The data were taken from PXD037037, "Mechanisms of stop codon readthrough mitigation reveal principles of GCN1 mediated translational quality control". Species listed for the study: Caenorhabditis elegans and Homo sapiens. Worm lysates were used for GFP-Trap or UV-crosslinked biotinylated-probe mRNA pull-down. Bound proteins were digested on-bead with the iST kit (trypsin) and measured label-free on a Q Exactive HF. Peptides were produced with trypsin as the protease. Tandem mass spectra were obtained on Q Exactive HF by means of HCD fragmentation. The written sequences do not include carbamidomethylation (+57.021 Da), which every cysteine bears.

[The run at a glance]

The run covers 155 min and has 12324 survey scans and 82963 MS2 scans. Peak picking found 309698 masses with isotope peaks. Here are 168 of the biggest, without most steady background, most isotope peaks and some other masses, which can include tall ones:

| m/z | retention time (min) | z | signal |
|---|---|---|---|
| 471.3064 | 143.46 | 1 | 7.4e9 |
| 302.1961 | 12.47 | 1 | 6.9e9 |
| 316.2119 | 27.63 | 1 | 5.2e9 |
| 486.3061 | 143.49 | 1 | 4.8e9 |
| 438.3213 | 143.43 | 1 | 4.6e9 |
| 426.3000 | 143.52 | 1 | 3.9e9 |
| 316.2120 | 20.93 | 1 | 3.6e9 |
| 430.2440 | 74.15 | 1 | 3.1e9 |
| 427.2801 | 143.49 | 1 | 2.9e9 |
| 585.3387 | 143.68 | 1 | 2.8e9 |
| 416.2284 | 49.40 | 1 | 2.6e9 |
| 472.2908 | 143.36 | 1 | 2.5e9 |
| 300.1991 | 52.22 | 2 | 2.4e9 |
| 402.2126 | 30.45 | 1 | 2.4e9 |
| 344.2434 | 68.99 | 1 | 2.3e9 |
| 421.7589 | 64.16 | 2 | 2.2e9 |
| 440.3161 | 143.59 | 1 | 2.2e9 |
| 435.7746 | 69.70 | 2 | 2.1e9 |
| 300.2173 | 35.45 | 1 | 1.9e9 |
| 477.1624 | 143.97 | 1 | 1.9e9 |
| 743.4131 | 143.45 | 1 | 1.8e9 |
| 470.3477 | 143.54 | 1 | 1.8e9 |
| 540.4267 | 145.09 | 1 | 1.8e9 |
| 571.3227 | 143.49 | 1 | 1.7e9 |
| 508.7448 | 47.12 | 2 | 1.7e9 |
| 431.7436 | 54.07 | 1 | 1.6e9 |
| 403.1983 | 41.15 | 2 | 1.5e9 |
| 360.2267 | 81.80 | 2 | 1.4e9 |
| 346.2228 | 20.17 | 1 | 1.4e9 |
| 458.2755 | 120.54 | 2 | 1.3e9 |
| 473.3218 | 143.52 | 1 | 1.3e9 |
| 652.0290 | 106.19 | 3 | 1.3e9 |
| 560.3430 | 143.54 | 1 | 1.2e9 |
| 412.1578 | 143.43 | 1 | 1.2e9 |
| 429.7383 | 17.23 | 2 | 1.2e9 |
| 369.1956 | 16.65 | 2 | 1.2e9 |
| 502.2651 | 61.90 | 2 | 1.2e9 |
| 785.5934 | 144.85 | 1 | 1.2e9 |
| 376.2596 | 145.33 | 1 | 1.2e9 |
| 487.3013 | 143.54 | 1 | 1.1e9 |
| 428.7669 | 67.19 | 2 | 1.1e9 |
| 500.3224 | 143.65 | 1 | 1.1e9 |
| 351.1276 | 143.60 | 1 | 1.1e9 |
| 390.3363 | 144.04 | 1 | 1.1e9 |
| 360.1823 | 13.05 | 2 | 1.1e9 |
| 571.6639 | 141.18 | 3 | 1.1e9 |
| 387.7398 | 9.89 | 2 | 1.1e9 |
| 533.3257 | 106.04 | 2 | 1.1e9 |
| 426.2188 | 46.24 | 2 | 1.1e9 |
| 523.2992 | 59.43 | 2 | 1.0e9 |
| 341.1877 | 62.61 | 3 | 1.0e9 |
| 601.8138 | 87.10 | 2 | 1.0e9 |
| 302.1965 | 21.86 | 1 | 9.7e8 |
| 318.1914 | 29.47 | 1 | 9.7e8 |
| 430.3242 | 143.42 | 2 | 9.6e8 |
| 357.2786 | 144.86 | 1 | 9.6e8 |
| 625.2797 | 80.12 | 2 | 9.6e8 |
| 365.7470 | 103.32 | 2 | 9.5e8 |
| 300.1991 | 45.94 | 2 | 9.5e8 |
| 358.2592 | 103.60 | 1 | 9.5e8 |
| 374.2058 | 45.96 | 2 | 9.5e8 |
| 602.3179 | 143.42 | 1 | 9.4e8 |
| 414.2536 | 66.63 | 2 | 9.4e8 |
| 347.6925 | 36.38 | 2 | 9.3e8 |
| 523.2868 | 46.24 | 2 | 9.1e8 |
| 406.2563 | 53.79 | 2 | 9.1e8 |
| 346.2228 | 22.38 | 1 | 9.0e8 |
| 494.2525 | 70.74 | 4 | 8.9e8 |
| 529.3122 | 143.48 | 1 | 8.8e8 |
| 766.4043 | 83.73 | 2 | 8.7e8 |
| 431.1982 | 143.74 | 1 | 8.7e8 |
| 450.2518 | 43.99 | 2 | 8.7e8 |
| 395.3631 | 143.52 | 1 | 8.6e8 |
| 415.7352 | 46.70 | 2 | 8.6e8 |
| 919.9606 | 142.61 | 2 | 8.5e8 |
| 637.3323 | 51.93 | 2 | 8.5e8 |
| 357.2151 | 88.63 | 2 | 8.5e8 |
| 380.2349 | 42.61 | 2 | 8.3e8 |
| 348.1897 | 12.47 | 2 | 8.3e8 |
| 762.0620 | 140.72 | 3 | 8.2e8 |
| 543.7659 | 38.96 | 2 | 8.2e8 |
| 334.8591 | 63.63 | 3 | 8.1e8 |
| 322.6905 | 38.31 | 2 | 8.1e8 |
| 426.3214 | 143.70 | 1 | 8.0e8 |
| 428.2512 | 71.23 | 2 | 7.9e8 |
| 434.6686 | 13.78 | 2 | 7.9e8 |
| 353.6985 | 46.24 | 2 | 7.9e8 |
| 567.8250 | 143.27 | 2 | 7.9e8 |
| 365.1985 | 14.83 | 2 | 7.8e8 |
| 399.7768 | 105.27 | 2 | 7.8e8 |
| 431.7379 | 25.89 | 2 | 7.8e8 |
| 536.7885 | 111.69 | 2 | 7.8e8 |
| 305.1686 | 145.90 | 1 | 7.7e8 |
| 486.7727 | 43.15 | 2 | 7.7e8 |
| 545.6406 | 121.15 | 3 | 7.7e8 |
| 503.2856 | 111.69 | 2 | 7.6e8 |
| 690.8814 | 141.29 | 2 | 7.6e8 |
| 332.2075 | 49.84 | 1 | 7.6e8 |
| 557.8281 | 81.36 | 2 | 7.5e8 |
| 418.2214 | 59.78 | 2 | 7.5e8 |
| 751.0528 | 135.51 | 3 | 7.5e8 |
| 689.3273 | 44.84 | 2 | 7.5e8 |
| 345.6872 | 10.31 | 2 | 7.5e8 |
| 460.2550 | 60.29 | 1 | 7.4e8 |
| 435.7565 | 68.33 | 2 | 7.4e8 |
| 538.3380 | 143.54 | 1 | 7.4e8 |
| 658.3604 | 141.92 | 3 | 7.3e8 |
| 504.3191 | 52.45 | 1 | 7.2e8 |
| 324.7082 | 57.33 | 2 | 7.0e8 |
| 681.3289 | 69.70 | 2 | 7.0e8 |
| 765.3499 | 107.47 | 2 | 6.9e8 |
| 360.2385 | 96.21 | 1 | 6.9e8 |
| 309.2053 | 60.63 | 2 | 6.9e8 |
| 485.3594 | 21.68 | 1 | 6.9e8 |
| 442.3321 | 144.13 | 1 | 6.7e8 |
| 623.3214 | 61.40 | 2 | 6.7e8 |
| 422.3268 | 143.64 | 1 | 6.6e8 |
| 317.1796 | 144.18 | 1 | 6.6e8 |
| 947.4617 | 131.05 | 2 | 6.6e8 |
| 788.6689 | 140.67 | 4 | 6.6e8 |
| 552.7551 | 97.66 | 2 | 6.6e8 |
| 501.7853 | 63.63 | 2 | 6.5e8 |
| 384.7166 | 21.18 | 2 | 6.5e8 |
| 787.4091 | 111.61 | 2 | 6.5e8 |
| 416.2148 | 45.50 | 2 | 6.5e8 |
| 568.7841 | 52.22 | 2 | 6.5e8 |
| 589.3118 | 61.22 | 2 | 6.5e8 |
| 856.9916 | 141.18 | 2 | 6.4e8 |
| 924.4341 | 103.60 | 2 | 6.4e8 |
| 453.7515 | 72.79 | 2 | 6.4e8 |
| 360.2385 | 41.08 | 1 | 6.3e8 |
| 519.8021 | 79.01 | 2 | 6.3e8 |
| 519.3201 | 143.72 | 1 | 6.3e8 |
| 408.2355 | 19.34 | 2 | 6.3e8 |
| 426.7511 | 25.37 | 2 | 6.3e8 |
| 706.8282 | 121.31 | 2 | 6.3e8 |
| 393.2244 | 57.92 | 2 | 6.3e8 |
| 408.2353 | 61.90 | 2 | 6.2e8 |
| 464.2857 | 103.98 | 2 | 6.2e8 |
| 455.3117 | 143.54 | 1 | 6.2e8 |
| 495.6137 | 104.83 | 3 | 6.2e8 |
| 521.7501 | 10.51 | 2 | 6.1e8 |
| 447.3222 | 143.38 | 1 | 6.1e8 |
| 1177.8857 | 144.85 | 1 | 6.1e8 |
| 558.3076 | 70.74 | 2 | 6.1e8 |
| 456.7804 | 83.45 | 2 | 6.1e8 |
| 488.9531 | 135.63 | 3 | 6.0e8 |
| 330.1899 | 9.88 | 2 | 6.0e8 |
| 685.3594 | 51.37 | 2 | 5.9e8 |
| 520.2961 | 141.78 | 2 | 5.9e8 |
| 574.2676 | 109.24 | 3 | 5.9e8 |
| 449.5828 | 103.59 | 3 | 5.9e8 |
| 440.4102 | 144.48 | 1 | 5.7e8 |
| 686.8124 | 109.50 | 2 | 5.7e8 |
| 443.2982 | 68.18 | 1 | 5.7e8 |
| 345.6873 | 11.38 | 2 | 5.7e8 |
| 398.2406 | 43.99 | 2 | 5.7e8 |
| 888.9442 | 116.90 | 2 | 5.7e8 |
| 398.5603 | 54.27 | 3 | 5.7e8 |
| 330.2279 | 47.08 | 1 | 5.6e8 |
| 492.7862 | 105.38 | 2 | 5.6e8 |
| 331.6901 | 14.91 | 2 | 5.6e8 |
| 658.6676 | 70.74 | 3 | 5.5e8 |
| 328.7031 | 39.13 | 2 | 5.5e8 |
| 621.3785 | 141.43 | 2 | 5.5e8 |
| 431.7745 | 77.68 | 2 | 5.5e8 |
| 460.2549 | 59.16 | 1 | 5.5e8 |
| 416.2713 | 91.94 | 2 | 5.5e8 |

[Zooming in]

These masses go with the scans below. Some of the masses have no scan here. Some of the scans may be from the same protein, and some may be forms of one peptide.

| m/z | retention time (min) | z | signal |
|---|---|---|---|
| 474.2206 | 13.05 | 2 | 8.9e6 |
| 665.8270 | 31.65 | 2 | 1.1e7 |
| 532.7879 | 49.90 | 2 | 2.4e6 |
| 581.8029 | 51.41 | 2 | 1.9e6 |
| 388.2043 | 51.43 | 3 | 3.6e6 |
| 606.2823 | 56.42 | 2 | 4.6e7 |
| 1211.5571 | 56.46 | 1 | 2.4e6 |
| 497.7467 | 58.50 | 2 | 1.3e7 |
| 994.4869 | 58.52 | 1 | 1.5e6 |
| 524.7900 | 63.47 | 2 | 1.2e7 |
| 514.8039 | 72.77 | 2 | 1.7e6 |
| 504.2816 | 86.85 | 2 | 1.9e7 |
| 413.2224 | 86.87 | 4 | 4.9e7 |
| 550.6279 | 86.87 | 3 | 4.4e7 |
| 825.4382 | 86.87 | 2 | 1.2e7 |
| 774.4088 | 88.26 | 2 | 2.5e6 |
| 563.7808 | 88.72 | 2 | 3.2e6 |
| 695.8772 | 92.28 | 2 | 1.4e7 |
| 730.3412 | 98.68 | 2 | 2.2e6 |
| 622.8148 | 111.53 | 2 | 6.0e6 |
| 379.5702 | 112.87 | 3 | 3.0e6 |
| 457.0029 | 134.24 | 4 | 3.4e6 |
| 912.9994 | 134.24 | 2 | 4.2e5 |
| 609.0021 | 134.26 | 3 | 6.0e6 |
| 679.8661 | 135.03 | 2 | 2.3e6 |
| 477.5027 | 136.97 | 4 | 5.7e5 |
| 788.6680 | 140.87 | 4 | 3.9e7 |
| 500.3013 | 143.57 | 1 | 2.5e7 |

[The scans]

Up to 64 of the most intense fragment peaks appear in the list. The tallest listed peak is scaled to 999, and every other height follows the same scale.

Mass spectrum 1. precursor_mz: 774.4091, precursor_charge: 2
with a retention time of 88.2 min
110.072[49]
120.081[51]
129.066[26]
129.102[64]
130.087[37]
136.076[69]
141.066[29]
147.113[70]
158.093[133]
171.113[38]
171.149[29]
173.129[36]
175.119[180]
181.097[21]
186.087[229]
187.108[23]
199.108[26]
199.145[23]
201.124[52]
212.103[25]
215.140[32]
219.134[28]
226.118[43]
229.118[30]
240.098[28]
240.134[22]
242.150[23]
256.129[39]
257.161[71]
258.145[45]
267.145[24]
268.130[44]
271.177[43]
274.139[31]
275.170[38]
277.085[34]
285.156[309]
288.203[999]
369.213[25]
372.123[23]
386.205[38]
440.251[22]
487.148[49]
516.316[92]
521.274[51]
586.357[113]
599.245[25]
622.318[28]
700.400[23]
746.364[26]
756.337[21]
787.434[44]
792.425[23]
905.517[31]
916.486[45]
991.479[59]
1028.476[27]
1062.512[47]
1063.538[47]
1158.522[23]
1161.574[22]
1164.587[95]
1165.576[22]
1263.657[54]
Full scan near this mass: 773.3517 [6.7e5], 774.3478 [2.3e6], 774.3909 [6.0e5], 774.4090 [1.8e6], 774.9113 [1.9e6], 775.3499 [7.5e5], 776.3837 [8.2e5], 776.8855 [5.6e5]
Peptide: NAVVTFESNPTIQK 0.99
Annotation: 120.081: immonium F | 129.102: y1-H2O+ | 130.087: y1-NH3+ | 147.113: y1+ | 158.093: a2+ | 186.087: b2+ | 257.161: a3+ | 258.145: y2-NH3+ | 267.145: b3-H2O+ | 268.130: b3-NH3+ | 275.170: y2+ | 285.156: b3+ | 440.251: int. PTIQ | 586.357: y5+ | 700.400: y6+ | 787.434: y7+ | 1063.538: y9+ | 1164.587: y10+ | 1263.657: y11+

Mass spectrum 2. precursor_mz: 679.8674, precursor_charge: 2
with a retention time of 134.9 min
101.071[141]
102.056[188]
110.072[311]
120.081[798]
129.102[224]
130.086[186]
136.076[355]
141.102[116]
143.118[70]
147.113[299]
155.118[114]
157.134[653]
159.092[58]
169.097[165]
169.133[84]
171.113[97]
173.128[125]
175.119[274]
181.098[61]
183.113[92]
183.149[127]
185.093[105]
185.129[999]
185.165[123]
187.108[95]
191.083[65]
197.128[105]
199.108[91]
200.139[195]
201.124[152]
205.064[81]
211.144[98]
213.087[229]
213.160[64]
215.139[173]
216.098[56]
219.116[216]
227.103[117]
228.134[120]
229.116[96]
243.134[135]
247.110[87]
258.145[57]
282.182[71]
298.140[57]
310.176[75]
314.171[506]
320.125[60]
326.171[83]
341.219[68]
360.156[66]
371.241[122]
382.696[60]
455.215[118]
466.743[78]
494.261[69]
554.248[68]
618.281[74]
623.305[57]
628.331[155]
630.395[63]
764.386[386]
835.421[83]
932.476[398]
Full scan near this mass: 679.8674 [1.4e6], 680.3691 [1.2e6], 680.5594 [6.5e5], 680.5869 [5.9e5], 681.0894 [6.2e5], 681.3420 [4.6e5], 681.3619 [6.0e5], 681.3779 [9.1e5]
Peptide: ALELPAPLDEYK 0.99
Annotation: 102.056: immonium E | 129.102: y1-H2O+ | 130.086: y1-NH3+ | 136.076: immonium Y | 147.113: y1+ | 157.134: a2+ | 185.129: b2+ | 282.182: int. LPA | 310.176: y2+ | 314.171: b3+ | 326.171: int. PLD | 382.696: y6++ | 455.215: int. PLDE | 466.743: y8++ | 494.261: int. PAPLD | 554.248: y4+ | 618.281: int. PLDEY | 623.305: int. PAPLDE | 764.386: y6+ | 835.421: y7+ | 932.476: y8+

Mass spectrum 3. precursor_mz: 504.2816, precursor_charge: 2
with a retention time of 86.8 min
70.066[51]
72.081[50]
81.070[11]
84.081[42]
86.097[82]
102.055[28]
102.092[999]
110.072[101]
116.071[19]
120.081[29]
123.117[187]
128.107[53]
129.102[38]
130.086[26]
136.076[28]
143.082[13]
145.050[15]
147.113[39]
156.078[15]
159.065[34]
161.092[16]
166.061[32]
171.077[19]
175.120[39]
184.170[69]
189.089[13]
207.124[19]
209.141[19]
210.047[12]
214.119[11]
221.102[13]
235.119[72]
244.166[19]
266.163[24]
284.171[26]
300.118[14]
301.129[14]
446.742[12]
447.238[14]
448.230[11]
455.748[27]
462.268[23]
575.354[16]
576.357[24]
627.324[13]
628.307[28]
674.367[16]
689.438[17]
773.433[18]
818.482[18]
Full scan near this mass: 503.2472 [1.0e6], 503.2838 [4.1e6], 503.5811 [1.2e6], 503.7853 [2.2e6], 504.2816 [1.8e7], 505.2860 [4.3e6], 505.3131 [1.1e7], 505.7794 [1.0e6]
Peptide: PHVNIYHK 0.90
Annotation: 70.066: immonium P | 72.081: immonium V | 84.081: immonium K-NH3 | 86.097: immonium L/I | 110.072: immonium H | 129.102: y1-H2O+ | 130.086: y1-NH3+ | 136.076: immonium Y | 147.113: y1+ | 207.124: a2+ | 235.119: b2+ | 266.163: y2-H2O+ | 284.171: y2+ | 447.238: y3+ | 448.230: b4+ | 455.748: y7++ | 674.367: y5+ | 773.433: y6+

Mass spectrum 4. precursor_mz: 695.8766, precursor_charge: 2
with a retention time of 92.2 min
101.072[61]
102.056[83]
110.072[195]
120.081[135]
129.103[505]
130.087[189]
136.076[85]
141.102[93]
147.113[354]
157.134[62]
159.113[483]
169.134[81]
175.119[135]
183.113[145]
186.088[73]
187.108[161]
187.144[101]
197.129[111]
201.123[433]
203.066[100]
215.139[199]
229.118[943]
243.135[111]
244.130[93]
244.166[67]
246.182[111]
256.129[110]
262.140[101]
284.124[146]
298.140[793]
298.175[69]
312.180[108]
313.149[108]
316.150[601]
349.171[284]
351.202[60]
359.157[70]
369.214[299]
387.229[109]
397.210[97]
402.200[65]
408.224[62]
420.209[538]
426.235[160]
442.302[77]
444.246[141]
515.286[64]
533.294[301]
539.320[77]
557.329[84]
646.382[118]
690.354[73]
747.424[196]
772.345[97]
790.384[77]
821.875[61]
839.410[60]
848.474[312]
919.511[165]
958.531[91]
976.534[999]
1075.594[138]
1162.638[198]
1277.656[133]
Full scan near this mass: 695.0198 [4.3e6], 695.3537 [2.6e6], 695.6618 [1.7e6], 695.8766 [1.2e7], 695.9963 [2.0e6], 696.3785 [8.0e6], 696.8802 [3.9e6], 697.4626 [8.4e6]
Peptide: IDSVGATTLIASDK 0.99
Annotation: 129.103: y1-H2O+ | 130.087: y1-NH3+ | 147.113: y1+ | 159.113: int. SV-CO | 187.108: int. SV | 187.144: int. TL-CO | 197.129: int. TL-H2O | 201.123: a2+ | 203.066: int. DS | 215.139: int. TL | 229.118: b2+ | 244.130: y2-H2O+ | 262.140: y2+ | 298.140: b3-H2O+ | 316.150: b3+ | 349.171: y3+ | 359.157: int. DSVG | 397.210: b4-H2O+ | 402.200: y4-H2O+ | 420.209: y4+ | 515.286: y5-H2O+ | 533.294: y5+ | 646.382: y6+ | 747.424: y7+ | 848.474: y8+ | 919.511: y9+ | 958.531: y10-H2O+ | 976.534: y10+ | 1075.594: y11+ | 1162.638: y12+ | 1277.656: y13+

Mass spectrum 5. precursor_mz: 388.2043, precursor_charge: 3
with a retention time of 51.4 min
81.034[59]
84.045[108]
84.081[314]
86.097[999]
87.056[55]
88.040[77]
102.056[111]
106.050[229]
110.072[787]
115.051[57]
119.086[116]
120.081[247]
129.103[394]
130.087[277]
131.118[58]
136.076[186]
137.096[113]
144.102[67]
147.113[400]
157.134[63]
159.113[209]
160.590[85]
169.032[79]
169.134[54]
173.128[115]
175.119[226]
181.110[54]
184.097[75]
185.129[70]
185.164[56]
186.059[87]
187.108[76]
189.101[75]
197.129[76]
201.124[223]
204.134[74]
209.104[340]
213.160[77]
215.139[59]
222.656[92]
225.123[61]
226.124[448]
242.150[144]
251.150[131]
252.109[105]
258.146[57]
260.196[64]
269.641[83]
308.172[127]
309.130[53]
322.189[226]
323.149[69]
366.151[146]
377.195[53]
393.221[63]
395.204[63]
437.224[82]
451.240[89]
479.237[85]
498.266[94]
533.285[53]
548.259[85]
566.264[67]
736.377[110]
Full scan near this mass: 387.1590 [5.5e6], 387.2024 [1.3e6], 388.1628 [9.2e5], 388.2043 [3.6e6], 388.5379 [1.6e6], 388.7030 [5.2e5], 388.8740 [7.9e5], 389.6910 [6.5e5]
Peptide: GGHGGISVAHLAS 0.99
Annotation: 86.097: immonium L/I | 87.056: a2+ | 88.040: y1-H2O+ | 106.050: y1+ | 110.072: immonium H | 115.051: b2+ | 252.109: b3+ | 258.146: int. GIS | 308.172: int. VAH | 309.130: b4+ | 322.189: int. AHL | 366.151: b5+ | 395.204: int. SVAH | 437.224: b10++ | 451.240: a6+ | 479.237: b6+ | 498.266: y5+ | 548.259: b7-H2O+ | 566.264: b7+ | 736.377: b9+

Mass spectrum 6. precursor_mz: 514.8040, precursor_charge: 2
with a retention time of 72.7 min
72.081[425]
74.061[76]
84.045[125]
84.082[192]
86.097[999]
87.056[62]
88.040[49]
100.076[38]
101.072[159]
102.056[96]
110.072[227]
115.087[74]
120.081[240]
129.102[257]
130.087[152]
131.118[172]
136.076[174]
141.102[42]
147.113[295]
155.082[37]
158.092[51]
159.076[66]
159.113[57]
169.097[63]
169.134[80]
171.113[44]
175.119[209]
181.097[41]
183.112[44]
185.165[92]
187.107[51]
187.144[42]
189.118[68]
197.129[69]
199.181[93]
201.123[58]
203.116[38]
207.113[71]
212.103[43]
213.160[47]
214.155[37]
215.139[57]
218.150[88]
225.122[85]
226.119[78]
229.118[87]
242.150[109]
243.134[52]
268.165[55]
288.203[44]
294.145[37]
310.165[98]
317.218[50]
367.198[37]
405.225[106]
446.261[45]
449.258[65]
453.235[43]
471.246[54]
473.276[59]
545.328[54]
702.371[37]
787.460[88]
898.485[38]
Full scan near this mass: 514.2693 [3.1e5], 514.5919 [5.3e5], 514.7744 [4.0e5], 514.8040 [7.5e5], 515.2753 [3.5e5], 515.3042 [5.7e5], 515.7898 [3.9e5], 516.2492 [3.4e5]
Peptide: LQEIVEVAK 0.99
Annotation: 72.081: immonium V | 84.045: immonium E-H2O | 84.082: immonium K-NH3 | 86.097: immonium L/I | 101.072: immonium Q | 102.056: immonium E | 129.102: y1-H2O+ | 130.087: y1-NH3+ | 147.113: y1+ | 201.123: y2-NH3+ | 214.155: a2+ | 218.150: y2+ | 225.122: b2-NH3+ | 242.150: b2+ | 317.218: y3+ | 446.261: y4+ | 449.258: y8-H2O++ | 471.246: int. EIVE | 545.328: y5+ | 787.460: y7+ | 898.485: y8-NH3+

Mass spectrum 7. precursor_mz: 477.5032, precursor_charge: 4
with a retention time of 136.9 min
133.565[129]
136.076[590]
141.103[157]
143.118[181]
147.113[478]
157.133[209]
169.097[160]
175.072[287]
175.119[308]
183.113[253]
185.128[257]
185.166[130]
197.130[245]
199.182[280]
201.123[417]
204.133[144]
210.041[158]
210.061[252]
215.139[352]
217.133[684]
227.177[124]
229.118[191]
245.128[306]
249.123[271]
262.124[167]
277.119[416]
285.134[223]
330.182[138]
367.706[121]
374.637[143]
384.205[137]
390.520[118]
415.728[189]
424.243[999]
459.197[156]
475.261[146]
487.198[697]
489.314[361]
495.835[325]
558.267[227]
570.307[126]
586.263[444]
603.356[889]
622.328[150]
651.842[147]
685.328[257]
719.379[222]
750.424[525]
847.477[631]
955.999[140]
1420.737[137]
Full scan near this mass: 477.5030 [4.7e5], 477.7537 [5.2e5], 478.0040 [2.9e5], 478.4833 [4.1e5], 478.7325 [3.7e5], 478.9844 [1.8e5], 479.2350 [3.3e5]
Peptide: DSFHVVFEVPFNSVRK 0.99
Annotation: 147.113: y1+ | 175.072: a2+ | 384.205: int. FHV | 415.728: y7-NH3++ | 424.243: y7++ | 459.197: a4+ | 487.198: b4+ | 489.314: y4+ | 558.267: a5+ | 586.263: b5+ | 603.356: y5+ | 685.328: b6+ | 750.424: y6+ | 847.477: y7+

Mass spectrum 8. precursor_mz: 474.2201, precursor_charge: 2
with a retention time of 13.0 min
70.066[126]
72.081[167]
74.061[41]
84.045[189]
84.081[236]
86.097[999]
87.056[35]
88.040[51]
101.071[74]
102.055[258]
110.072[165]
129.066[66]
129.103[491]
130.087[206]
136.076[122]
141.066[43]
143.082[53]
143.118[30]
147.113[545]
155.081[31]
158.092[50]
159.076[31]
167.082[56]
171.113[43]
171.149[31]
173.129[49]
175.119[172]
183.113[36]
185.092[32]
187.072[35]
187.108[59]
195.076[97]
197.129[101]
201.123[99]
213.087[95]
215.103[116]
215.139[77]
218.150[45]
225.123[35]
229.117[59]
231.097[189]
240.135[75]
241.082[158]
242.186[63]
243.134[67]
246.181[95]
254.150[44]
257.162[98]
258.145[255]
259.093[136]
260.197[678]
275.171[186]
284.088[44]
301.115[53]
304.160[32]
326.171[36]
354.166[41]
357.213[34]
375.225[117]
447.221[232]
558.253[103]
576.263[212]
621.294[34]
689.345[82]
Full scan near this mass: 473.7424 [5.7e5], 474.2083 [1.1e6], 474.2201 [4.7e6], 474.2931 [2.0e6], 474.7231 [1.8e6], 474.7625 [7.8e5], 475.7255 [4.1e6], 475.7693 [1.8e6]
Peptide: EEIEGDQK 0.95
Annotation: 84.045: immonium E-H2O | 84.081: immonium K-NH3 | 86.097: immonium L/I | 88.040: immonium D | 101.071: immonium Q | 102.055: a1+ | 129.103: y1-H2O+ | 130.087: y1-NH3+ | 147.113: y1+ | 159.076: int. EG-CO | 187.072: int. EG | 215.139: int. EI-CO | 225.123: int. EI-H2O | 231.097: a2+ | 241.082: b2-H2O+ | 243.134: int. EI | 257.162: y2-H2O+ | 258.145: y2-NH3+ | 259.093: b2+ | 275.171: y2+ | 301.115: int. GDQ | 354.166: b3-H2O+ | 447.221: y4+ | 558.253: y5-H2O+ | 576.263: y5+ | 689.345: y6+

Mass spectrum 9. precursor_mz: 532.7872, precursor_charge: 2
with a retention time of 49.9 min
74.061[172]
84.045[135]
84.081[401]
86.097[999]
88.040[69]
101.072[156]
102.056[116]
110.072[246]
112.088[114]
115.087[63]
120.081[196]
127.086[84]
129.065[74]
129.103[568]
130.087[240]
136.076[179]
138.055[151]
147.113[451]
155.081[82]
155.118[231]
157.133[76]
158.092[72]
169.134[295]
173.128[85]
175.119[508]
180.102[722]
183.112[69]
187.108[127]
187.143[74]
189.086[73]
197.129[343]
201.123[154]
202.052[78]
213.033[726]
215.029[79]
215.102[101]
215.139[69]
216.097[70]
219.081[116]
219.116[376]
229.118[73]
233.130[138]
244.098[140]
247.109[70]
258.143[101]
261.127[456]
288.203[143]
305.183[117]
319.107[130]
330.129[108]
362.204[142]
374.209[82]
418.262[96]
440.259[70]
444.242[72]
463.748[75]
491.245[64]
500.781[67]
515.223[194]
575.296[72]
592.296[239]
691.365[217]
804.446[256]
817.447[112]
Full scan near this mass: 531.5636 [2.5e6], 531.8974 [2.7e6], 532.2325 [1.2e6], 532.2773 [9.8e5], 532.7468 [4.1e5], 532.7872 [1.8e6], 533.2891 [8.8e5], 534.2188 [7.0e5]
Peptide: LM[Oxidation]IVTESQK 0.99
Annotation: 74.061: immonium T | 84.045: immonium E-H2O | 84.081: immonium K-NH3 | 86.097: immonium L/I | 101.072: immonium Q | 102.056: immonium E | 129.103: y1-H2O+ | 130.087: y1-NH3+ | 147.113: y1+ | 197.129: b2-CH4SO+ | 233.130: a2+ | 258.143: y2-NH3+ | 261.127: b2+ | 362.204: y3+ | 374.209: b3+ | 491.245: y4+ | 592.296: y5+ | 691.365: y6+ | 804.446: y7+

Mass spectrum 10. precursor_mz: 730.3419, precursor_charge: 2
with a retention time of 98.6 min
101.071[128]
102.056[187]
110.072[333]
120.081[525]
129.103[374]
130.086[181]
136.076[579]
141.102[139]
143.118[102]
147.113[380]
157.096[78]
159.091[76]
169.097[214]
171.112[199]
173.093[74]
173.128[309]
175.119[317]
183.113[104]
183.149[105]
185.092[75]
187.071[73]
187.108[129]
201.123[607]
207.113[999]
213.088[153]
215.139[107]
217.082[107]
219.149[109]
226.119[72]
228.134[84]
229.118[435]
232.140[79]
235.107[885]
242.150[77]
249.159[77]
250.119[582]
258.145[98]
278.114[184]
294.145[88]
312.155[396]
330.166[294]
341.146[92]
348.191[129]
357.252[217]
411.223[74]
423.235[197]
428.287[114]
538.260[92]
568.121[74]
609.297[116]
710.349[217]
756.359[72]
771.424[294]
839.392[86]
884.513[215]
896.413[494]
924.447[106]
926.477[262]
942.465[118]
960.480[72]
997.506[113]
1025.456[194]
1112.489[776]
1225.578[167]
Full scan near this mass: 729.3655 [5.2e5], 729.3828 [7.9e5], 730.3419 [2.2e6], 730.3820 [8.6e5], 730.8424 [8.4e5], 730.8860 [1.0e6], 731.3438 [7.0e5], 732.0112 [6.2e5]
Peptide: SFISEGETADRTF 0.99
Annotation: 102.056: immonium E | 120.081: immonium F | 207.113: a2+ | 235.107: b2+ | 312.155: int. ISE-H2O | 330.166: int. ISE | 348.191: b3+ | 423.235: y3+ | 538.260: y4+ | 609.297: y5+ | 710.349: y6+ | 839.392: y7+ | 896.413: y8+ | 1025.456: y9+ | 1112.489: y10+ | 1225.578: y11+

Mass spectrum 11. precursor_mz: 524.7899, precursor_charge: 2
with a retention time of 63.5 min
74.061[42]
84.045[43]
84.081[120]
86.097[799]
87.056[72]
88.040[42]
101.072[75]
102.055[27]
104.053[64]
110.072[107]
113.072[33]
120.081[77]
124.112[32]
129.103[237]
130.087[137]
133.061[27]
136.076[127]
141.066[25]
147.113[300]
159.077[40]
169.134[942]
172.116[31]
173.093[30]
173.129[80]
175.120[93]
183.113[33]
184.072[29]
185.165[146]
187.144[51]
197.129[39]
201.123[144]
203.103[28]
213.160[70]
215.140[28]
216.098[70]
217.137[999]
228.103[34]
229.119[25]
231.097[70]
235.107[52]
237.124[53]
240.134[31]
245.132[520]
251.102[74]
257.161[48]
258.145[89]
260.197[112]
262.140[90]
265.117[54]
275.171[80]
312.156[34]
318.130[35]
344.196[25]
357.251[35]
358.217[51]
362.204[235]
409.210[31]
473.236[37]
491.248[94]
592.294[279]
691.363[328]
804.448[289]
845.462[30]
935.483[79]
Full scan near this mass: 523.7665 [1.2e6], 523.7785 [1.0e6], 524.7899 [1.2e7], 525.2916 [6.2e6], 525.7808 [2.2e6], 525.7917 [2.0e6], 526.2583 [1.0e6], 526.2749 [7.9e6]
Compared with scan 9, the neutral mass is about 15.99 Da lighter. Shared peaks include scan 9's y1+, y3+, y4+, y5+, y6+ and y7+. Shifted by that mass: scan 9's b2+ to 245.132, b3+ to 358.217.
Peptide: LMIVTESQK 0.99
Annotation: 74.061: immonium T | 84.045: immonium E-H2O | 84.081: immonium K-NH3 | 86.097: immonium L/I | 101.072: immonium Q | 102.055: immonium E | 104.053: immonium M | 129.103: y1-H2O+ | 130.087: y1-NH3+ | 147.113: y1+ | 173.129: int. VT-CO | 183.113: int. VT-H2O | 185.165: int. IV-CO | 201.123: int. VT | 203.103: int. TE-CO | 213.160: int. IV | 216.098: int. SQ | 217.137: a2+ | 231.097: int. TE | 237.124: y4-H2O++ | 245.132: b2+ | 257.161: y2-H2O+ | 258.145: y2-NH3+ | 275.171: y2+ | 318.130: int. TES | 344.196: y3-H2O+ | 358.217: b3+ | 362.204: y3+ | 473.236: y4-H2O+ | 491.248: y4+ | 592.294: y5+ | 691.363: y6+ | 804.448: y7+ | 935.483: y8+

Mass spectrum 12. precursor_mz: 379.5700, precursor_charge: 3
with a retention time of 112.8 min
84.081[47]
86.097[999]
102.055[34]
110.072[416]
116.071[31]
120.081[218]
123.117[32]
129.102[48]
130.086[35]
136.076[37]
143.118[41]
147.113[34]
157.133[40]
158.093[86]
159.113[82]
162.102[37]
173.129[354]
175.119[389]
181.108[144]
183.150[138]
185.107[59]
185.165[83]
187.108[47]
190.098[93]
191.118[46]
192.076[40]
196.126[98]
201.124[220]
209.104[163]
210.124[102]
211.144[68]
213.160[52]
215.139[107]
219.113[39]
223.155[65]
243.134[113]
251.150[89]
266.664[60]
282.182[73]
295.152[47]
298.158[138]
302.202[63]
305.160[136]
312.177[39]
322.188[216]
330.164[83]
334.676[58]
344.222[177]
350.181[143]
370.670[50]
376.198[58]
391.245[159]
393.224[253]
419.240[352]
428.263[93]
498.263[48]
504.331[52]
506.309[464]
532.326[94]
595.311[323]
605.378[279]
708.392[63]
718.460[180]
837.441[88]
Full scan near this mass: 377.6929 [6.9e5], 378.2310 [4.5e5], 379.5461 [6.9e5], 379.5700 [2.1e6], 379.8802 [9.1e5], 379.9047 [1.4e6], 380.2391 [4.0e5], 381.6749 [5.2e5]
Peptide: PIAHLVLAFR 0.99
Annotation: 86.097: immonium L/I | 110.072: immonium H | 120.081: immonium F | 158.093: y1-NH3+ | 175.119: y1+ | 181.108: int. AH-CO | 183.150: a2+ | 185.165: int. LV-CO | 191.118: int. AF-CO | 209.104: int. AH | 210.124: b4++ | 211.144: b2+ | 213.160: int. LV | 219.113: int. AF | 223.155: int. HL-CO | 251.150: int. HL | 266.664: b5++ | 282.182: b3+ | 305.160: y2-NH3+ | 322.188: y2+ | 376.198: y3-NH3+ | 391.245: a4+ | 393.224: y3+ | 419.240: b4+ | 428.263: y7++ | 504.331: a5+ | 506.309: y4+ | 532.326: b5+ | 605.378: y5+ | 718.460: y6+

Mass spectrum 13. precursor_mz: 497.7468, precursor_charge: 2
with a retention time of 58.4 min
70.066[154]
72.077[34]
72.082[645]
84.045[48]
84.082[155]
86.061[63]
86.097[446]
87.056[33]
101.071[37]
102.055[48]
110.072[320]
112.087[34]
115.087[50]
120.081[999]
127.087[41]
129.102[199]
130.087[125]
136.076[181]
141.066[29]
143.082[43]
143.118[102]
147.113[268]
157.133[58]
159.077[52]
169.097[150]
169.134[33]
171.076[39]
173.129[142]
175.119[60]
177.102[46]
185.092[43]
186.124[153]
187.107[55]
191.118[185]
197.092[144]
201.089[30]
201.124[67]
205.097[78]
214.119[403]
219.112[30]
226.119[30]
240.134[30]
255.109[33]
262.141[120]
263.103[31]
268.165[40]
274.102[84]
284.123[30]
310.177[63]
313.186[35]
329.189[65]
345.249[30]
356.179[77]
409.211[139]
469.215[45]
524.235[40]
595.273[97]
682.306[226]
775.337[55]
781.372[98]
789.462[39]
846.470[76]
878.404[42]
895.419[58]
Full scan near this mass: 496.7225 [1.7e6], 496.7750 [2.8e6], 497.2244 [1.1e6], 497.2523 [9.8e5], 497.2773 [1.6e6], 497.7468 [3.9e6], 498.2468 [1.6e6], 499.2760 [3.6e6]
Peptide: VNVSADFDK 0.99
Annotation: 72.082: immonium V | 84.082: immonium K-NH3 | 87.056: immonium N | 120.081: immonium F | 129.102: y1-H2O+ | 130.087: y1-NH3+ | 141.066: int. SA-H2O | 147.113: y1+ | 159.077: int. SA | 169.097: int. VS-H2O | 186.124: a2+ | 187.107: int. VS | 197.092: b2-NH3+ | 214.119: b2+ | 262.141: y2+ | 263.103: int. DF | 274.102: int. SAD | 313.186: b3+ | 409.211: y3+ | 524.235: y4+ | 595.273: y5+ | 682.306: y6+ | 781.372: y7+ | 895.419: y8+

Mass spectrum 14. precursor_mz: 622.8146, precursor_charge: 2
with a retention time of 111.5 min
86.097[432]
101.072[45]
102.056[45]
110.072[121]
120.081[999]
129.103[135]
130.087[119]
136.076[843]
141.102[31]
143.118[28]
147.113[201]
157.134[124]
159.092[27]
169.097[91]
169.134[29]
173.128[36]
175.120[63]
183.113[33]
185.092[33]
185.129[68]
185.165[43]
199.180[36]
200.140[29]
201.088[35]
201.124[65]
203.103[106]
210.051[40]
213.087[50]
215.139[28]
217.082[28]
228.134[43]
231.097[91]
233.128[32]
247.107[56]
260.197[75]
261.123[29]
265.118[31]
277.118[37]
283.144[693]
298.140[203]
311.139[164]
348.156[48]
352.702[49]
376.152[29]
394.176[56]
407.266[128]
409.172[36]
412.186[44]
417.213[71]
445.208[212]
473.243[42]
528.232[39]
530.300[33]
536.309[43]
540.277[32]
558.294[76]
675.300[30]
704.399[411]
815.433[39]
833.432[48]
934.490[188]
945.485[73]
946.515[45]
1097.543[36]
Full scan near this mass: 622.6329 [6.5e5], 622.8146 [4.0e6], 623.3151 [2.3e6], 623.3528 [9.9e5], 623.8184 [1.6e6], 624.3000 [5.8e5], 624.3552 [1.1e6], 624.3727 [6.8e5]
Peptide: FYTEPAEFIK 0.99
Annotation: 86.097: immonium L/I | 102.056: immonium E | 120.081: immonium F | 129.103: y1-H2O+ | 130.087: y1-NH3+ | 136.076: immonium Y | 141.102: int. PA-CO | 147.113: y1+ | 169.097: int. PA | 201.088: int. AE | 203.103: int. TE-CO | 213.087: int. TE-H2O | 231.097: int. TE | 247.107: int. YT-H2O | 260.197: y2+ | 265.118: int. YT | 277.118: int. EF | 283.144: a2+ | 298.140: int. EPA | 311.139: b2+ | 348.156: int. AEF | 352.702: y6++ | 394.176: b3-H2O+ | 407.266: y3+ | 412.186: b3+ | 445.208: int. PAEF | 536.309: y4+ | 540.277: y9-H2O++ | 558.294: int. PAEFI | 704.399: y6+ | 815.433: y7-H2O+ | 833.432: y7+ | 934.490: y8+ | 1097.543: y9+

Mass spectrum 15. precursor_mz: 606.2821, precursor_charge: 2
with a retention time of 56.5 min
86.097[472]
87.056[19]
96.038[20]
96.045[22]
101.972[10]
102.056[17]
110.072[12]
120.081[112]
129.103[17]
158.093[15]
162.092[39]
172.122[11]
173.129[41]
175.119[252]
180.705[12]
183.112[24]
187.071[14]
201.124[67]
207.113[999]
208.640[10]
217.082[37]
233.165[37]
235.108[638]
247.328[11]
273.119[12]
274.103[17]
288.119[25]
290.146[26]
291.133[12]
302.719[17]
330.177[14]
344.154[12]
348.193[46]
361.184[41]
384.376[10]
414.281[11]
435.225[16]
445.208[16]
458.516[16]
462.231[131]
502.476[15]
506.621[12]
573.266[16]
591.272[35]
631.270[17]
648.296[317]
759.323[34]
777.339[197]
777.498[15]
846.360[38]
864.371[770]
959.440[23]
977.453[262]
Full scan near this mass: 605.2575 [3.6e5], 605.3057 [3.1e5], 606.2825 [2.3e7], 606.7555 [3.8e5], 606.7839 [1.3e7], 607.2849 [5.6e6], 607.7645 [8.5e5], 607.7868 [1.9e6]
Relative to scan 10, this peptide measures about 248.12 Da lighter. Recurring here: scan 10's b2+ and b3+. Moved by the same mass: scan 10's y3+ to 175.119 (y1+ here), y4+ to 290.146 (y2+ here), y5+ to 361.184 (y3+ here), y6+ to 462.231 (y4+ here), y7+ to 591.272 (y5+ here).
Peptide: SFISEGETADR 0.99
Annotation: 86.097: immonium L/I | 102.056: immonium E | 120.081: immonium F | 158.093: y1-NH3+ | 173.129: int. IS-CO | 175.119: y1+ | 183.112: int. IS-H2O | 187.071: int. EG | 201.124: int. IS | 207.113: a2+ | 217.082: int. SE | 235.108: b2+ | 273.119: y2-NH3+ | 274.103: int. SEG | 288.119: int. GET | 290.146: y2+ | 344.154: y3-NH3+ | 348.193: b3+ | 361.184: y3+ | 435.225: b4+ | 445.208: y4-NH3+ | 462.231: y4+ | 573.266: y5-H2O+ | 591.272: y5+ | 631.270: y6-NH3+ | 648.296: y6+ | 759.323: y7-H2O+ | 777.339: y7+ | 846.360: y8-H2O+ | 864.371: y8+ | 959.440: y9-H2O+ | 977.453: y9+

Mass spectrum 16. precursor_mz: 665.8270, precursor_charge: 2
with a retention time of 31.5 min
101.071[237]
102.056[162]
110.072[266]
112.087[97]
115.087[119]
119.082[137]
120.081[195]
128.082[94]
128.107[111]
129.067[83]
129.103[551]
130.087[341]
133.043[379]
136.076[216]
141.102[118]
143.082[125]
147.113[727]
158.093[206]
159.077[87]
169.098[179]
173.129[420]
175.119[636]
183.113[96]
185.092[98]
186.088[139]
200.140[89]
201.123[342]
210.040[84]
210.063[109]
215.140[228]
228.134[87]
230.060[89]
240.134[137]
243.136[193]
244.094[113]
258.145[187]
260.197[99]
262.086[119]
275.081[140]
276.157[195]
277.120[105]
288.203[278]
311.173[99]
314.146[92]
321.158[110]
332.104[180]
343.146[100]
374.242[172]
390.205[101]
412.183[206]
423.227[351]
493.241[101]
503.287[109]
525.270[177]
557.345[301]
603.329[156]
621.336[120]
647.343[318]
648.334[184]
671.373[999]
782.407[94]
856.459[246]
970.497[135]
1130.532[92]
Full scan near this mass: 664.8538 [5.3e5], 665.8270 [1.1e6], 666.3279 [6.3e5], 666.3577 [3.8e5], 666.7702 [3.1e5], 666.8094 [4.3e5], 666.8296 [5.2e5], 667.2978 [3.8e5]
Peptide: VTCNGQPAENIK 0.99
Annotation: 101.071: immonium Q | 102.056: immonium E | 129.103: y1-H2O+ | 130.087: y1-NH3+ | 133.043: immonium C(cam) | 147.113: y1+ | 173.129: a2+ | 183.113: b2-H2O+ | 201.123: b2+ | 260.197: y2+ | 332.104: int. CNG | 343.146: b3-H2O+ | 374.242: y3+ | 412.183: int. PAEN | 503.287: y4+ | 525.270: int. PAENI | 671.373: y6+ | 782.407: y7-NH3+ | 856.459: y8+ | 970.497: y9+ | 1130.532: y10+

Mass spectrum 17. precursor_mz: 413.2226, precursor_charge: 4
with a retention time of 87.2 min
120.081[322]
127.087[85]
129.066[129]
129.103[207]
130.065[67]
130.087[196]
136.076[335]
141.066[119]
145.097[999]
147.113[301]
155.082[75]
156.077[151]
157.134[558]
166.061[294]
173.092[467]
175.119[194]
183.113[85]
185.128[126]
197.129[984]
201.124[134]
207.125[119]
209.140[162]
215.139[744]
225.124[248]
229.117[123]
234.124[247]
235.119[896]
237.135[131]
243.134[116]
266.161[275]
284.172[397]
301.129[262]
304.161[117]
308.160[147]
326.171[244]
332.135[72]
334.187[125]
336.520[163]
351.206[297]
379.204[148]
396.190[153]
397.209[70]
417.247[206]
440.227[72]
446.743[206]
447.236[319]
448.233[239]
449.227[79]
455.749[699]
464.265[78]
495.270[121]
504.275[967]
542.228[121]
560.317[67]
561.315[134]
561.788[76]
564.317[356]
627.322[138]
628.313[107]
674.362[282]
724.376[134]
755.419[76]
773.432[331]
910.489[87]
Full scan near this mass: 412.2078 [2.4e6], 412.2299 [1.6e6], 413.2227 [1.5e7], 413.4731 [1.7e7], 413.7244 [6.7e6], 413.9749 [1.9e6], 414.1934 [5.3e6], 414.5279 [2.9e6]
Against scan 3, this peptide measures about 642.31 Da heavier. The two peak together, so the shorter may have broken off the longer in the ion source. The peaks in common include scan 3's y1+, y2+, y3+, y5+, y6+ and y7++.
Peptide: ELTAIDPHVNIYHK 0.99
Annotation: 129.103: y1-H2O+ | 130.087: y1-NH3+ | 136.076: immonium Y | 147.113: y1+ | 215.139: a2+ | 225.124: b2-H2O+ | 243.134: b2+ | 266.161: y2-H2O+ | 284.172: y2+ | 326.171: b3-H2O+ | 334.187: int. PHV | 336.520: y8+++ | 397.209: b4-H2O+ | 447.236: y3+ | 448.233: int. PHVN | 455.749: y7++ | 464.265: int. HVNI | 504.275: y8++ | 560.317: y4+ | 561.315: int. PHVNI | 561.788: y9++ | 674.362: y5+ | 724.376: int. PHVNIY | 773.432: y6+ | 910.489: y7+

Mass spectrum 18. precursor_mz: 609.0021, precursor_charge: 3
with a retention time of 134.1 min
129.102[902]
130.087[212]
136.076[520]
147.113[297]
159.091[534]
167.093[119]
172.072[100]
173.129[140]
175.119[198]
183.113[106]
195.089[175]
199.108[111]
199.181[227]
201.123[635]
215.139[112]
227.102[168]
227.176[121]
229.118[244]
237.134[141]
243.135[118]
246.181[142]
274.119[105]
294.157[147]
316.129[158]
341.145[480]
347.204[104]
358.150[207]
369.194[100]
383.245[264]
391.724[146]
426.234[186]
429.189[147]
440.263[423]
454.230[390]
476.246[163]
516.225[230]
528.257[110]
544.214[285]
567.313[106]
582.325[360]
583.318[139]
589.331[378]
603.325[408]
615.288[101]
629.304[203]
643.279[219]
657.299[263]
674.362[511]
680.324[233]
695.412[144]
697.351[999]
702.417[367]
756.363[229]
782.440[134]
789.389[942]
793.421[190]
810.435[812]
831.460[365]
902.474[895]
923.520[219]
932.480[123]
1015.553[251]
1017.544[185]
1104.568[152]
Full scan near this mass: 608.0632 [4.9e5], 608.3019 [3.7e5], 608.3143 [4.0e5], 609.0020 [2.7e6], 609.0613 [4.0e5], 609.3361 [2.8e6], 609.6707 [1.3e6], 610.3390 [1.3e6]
Peptide: DLKPENILLDAYGHVK 0.99
Annotation: 129.102: y1-H2O+ | 130.087: y1-NH3+ | 136.076: immonium Y | 147.113: y1+ | 167.093: int. GH-CO | 195.089: int. GH | 199.108: int. PE-CO | 199.181: int. IL-CO | 201.123: a2+ | 227.102: int. PE | 227.176: int. IL | 229.118: b2+ | 237.134: int. HV | 246.181: y2+ | 294.157: int. GHV | 341.145: int. PEN | 358.150: int. YGH | 429.189: int. AYGH | 440.263: y4+ | 454.230: int. PENI | 567.313: b10-H2O++ | 603.325: y5+ | 674.362: y6+ | 680.324: b6-NH3+ | 697.351: b6+ | 782.440: a7+ | 789.389: y7+ | 810.435: b7+ | 902.474: y8+ | 923.520: b8+ | 1015.553: y9+

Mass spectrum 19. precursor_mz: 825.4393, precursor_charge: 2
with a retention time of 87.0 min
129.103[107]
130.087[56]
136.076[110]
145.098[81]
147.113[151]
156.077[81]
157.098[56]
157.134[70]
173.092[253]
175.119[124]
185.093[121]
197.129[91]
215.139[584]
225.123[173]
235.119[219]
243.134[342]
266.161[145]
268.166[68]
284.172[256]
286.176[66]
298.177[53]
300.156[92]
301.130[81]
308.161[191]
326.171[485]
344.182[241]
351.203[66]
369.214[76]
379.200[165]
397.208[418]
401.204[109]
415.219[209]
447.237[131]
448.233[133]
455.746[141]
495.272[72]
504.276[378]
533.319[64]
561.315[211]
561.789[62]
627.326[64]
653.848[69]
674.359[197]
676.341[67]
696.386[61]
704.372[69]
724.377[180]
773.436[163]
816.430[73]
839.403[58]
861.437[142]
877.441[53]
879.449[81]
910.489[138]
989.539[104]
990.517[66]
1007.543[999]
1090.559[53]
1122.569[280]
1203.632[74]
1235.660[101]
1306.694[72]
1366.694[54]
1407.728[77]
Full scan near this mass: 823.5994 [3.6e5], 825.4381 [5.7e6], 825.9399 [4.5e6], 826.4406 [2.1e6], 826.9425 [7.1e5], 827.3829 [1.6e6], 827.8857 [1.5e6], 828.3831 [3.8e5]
Same neutral mass as scan 17, in a different charge state and at about the same time. Recurring here: that scan's y2+, y3+, y5+, y6+, y7+, y7++, y8++ and y9++.
Peptide: ELTAIDPHVNIYHK 0.99
Annotation: 129.103: y1-H2O+ | 130.087: y1-NH3+ | 136.076: immonium Y | 145.098: int. TA-CO | 147.113: y1+ | 173.092: int. TA | 215.139: a2+ | 225.123: b2-H2O+ | 235.119: int. PH | 243.134: b2+ | 266.161: y2-H2O+ | 268.166: int. LTA-H2O | 284.172: y2+ | 286.176: int. LTA | 300.156: int. AID | 301.130: int. YH | 326.171: b3-H2O+ | 344.182: b3+ | 397.208: b4-H2O+ | 401.204: int. TAID | 415.219: b4+ | 447.237: y3+ | 448.233: int. PHVN | 455.746: y7++ | 504.276: y8++ | 561.315: int. PHVNI | 561.789: y9++ | 653.848: y11++ | 674.359: y5+ | 704.372: y12++ | 724.377: int. PHVNIY | 773.436: y6+ | 816.430: parent-H2O++ | 877.441: b8+ | 910.489: y7+ | 990.517: y8-NH3+ | 1007.543: y8+ | 1090.559: b10+ | 1122.569: y9+ | 1203.632: b11+ | 1235.660: y10+ | 1306.694: y11+ | 1366.694: b12+ | 1407.728: y12+

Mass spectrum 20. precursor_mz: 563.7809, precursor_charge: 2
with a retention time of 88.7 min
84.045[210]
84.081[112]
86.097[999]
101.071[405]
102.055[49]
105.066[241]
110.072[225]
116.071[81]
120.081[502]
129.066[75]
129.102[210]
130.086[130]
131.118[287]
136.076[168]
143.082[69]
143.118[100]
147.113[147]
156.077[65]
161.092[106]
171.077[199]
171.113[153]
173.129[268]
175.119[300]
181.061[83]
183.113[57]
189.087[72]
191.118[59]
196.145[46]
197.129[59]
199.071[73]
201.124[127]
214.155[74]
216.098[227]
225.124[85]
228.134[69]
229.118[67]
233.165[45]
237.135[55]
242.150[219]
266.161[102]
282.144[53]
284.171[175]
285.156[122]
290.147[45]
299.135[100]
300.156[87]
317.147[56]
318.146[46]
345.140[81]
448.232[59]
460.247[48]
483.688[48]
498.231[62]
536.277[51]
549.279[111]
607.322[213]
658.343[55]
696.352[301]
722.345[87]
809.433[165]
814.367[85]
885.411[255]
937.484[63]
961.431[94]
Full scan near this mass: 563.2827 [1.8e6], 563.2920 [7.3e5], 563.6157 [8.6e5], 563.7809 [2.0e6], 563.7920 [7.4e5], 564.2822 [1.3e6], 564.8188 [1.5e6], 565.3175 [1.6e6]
Peptide: LQYDAFVDR 0.99
Annotation: 84.045: immonium Q-NH3 | 86.097: immonium L/I | 101.071: immonium Q | 120.081: immonium F | 136.076: immonium Y | 175.119: y1+ | 214.155: a2+ | 225.124: b2-NH3+ | 242.150: b2+ | 290.147: y2+ | 498.231: y8-H2O++ | 536.277: y4+ | 607.322: y5+ | 722.345: y6+ | 885.411: y7+

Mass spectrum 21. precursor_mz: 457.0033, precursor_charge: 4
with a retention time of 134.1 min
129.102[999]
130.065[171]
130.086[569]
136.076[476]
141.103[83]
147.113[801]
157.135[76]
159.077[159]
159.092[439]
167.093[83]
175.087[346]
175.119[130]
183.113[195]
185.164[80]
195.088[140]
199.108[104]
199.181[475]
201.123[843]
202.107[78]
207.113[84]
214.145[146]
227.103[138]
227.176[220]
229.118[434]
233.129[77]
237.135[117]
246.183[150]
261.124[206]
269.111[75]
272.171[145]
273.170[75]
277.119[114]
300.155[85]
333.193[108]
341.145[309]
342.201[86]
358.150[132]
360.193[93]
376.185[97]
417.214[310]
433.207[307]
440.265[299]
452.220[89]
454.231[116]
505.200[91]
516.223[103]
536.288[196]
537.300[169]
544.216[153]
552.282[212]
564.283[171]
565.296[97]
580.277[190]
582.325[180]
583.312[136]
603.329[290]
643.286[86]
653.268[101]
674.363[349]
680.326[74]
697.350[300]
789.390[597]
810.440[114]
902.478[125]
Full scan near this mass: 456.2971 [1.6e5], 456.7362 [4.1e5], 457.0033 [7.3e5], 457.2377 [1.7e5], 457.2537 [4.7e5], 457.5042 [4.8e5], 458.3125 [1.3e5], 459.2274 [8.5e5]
The same neutral mass as scan 18, in a different charge state and at about the same time. Recurring here: that scan's b7+, y1+, y2+, y4+, y5+, y6+, y7+ and y8+.
Peptide: DLKPENILLDAYGHVK 0.99
Annotation: 129.102: y1-H2O+ | 130.086: y1-NH3+ | 136.076: immonium Y | 147.113: y1+ | 167.093: int. GH-CO | 195.088: int. GH | 199.108: int. PE-CO | 199.181: int. IL-CO | 201.123: a2+ | 227.103: int. PE | 227.176: int. IL | 229.118: b2+ | 237.135: int. HV | 246.183: y2+ | 300.155: int. LDA | 341.145: int. PEN | 358.150: int. YGH | 440.265: y4+ | 454.231: int. PENI | 565.296: b5-H2O+ | 583.312: b5+ | 603.329: y5+ | 674.363: y6+ | 680.326: b6-NH3+ | 697.350: b6+ | 789.390: y7+ | 810.440: b7+ | 902.478: y8+

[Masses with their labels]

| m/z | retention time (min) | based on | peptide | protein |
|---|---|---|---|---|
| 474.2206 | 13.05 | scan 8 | EEIEGDQK | rsks-1 |
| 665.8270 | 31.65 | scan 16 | VTCNGQPAENIK | ttr-18 |
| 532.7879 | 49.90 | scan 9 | LM[Oxidation]IVTESQK | catp-3 |
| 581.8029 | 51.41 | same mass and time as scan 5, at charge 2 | GGHGGISVAHLAS | rsks-1 |
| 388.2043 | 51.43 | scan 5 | GGHGGISVAHLAS | rsks-1 |
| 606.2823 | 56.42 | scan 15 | SFISEGETADR | ttr-18 |
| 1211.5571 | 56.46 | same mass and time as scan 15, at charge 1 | SFISEGETADR | ttr-18 |
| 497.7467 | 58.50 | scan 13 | VNVSADFDK | cap-1 |
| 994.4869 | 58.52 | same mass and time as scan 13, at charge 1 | VNVSADFDK | cap-1 |
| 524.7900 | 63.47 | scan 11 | LMIVTESQK | catp-3 |
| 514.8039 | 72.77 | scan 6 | LQEIVEVAK | trd-1 |
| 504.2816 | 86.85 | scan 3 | PHVNIYHK | ttr-18 |
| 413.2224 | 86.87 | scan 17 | ELTAIDPHVNIYHK | ttr-18 |
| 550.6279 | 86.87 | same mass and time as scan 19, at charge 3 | ELTAIDPHVNIYHK | ttr-18 |
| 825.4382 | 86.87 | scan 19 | ELTAIDPHVNIYHK | ttr-18 |
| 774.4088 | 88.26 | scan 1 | NAVVTFESNPTIQK | CUB domain-containing protein (Q21916) |
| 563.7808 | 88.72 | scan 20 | LQYDAFVDR | gldc-1 |
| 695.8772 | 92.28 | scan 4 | IDSVGATTLIASDK | catp-3 |
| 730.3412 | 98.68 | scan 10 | SFISEGETADRTF | ttr-18 |
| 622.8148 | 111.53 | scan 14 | FYTEPAEFIK | swsn-2.2 |
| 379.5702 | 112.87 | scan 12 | PIAHLVLAFR | ucr-2.2 |
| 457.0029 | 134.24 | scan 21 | DLKPENILLDAYGHVK | rsks-1 |
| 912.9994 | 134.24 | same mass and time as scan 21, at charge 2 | DLKPENILLDAYGHVK | rsks-1 |
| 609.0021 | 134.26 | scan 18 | DLKPENILLDAYGHVK | rsks-1 |
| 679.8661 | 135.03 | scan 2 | ALELPAPLDEYK | gldc-1 |
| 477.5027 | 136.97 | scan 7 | DSFHVVFEVPFNSVRK | catp-3 |
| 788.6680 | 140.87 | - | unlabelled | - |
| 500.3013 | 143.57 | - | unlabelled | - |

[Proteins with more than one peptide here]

- Scans 2 and 20: 2 peptides of Glycine cleavage system P protein (gldc-1, Q21962). These scans cover residues 25-33 and 71-82 of its 979 residues.
- Scans 3, 10, 15, 16, 17 and 19: 5 peptides of Transthyretin-like family protein (ttr-18, Q17473). These scans cover residues 32-43, 76-89 and 107-119 of its 139 residues.
- Scans 4, 7, 9 and 11: 3 peptides of Cation-transporting P-type ATPase N-terminal domain-containing protein (catp-3, O16331). These scans cover residues 368-381, 502-517 and 731-739 of its 1054 residues.
- Scans 5, 8, 18 and 21: 3 peptides of Ribosomal protein S6 kinase beta (rsks-1, Q9NAH6). These scans cover residues 210-225, 234-241 and 417-429 of its 550 residues.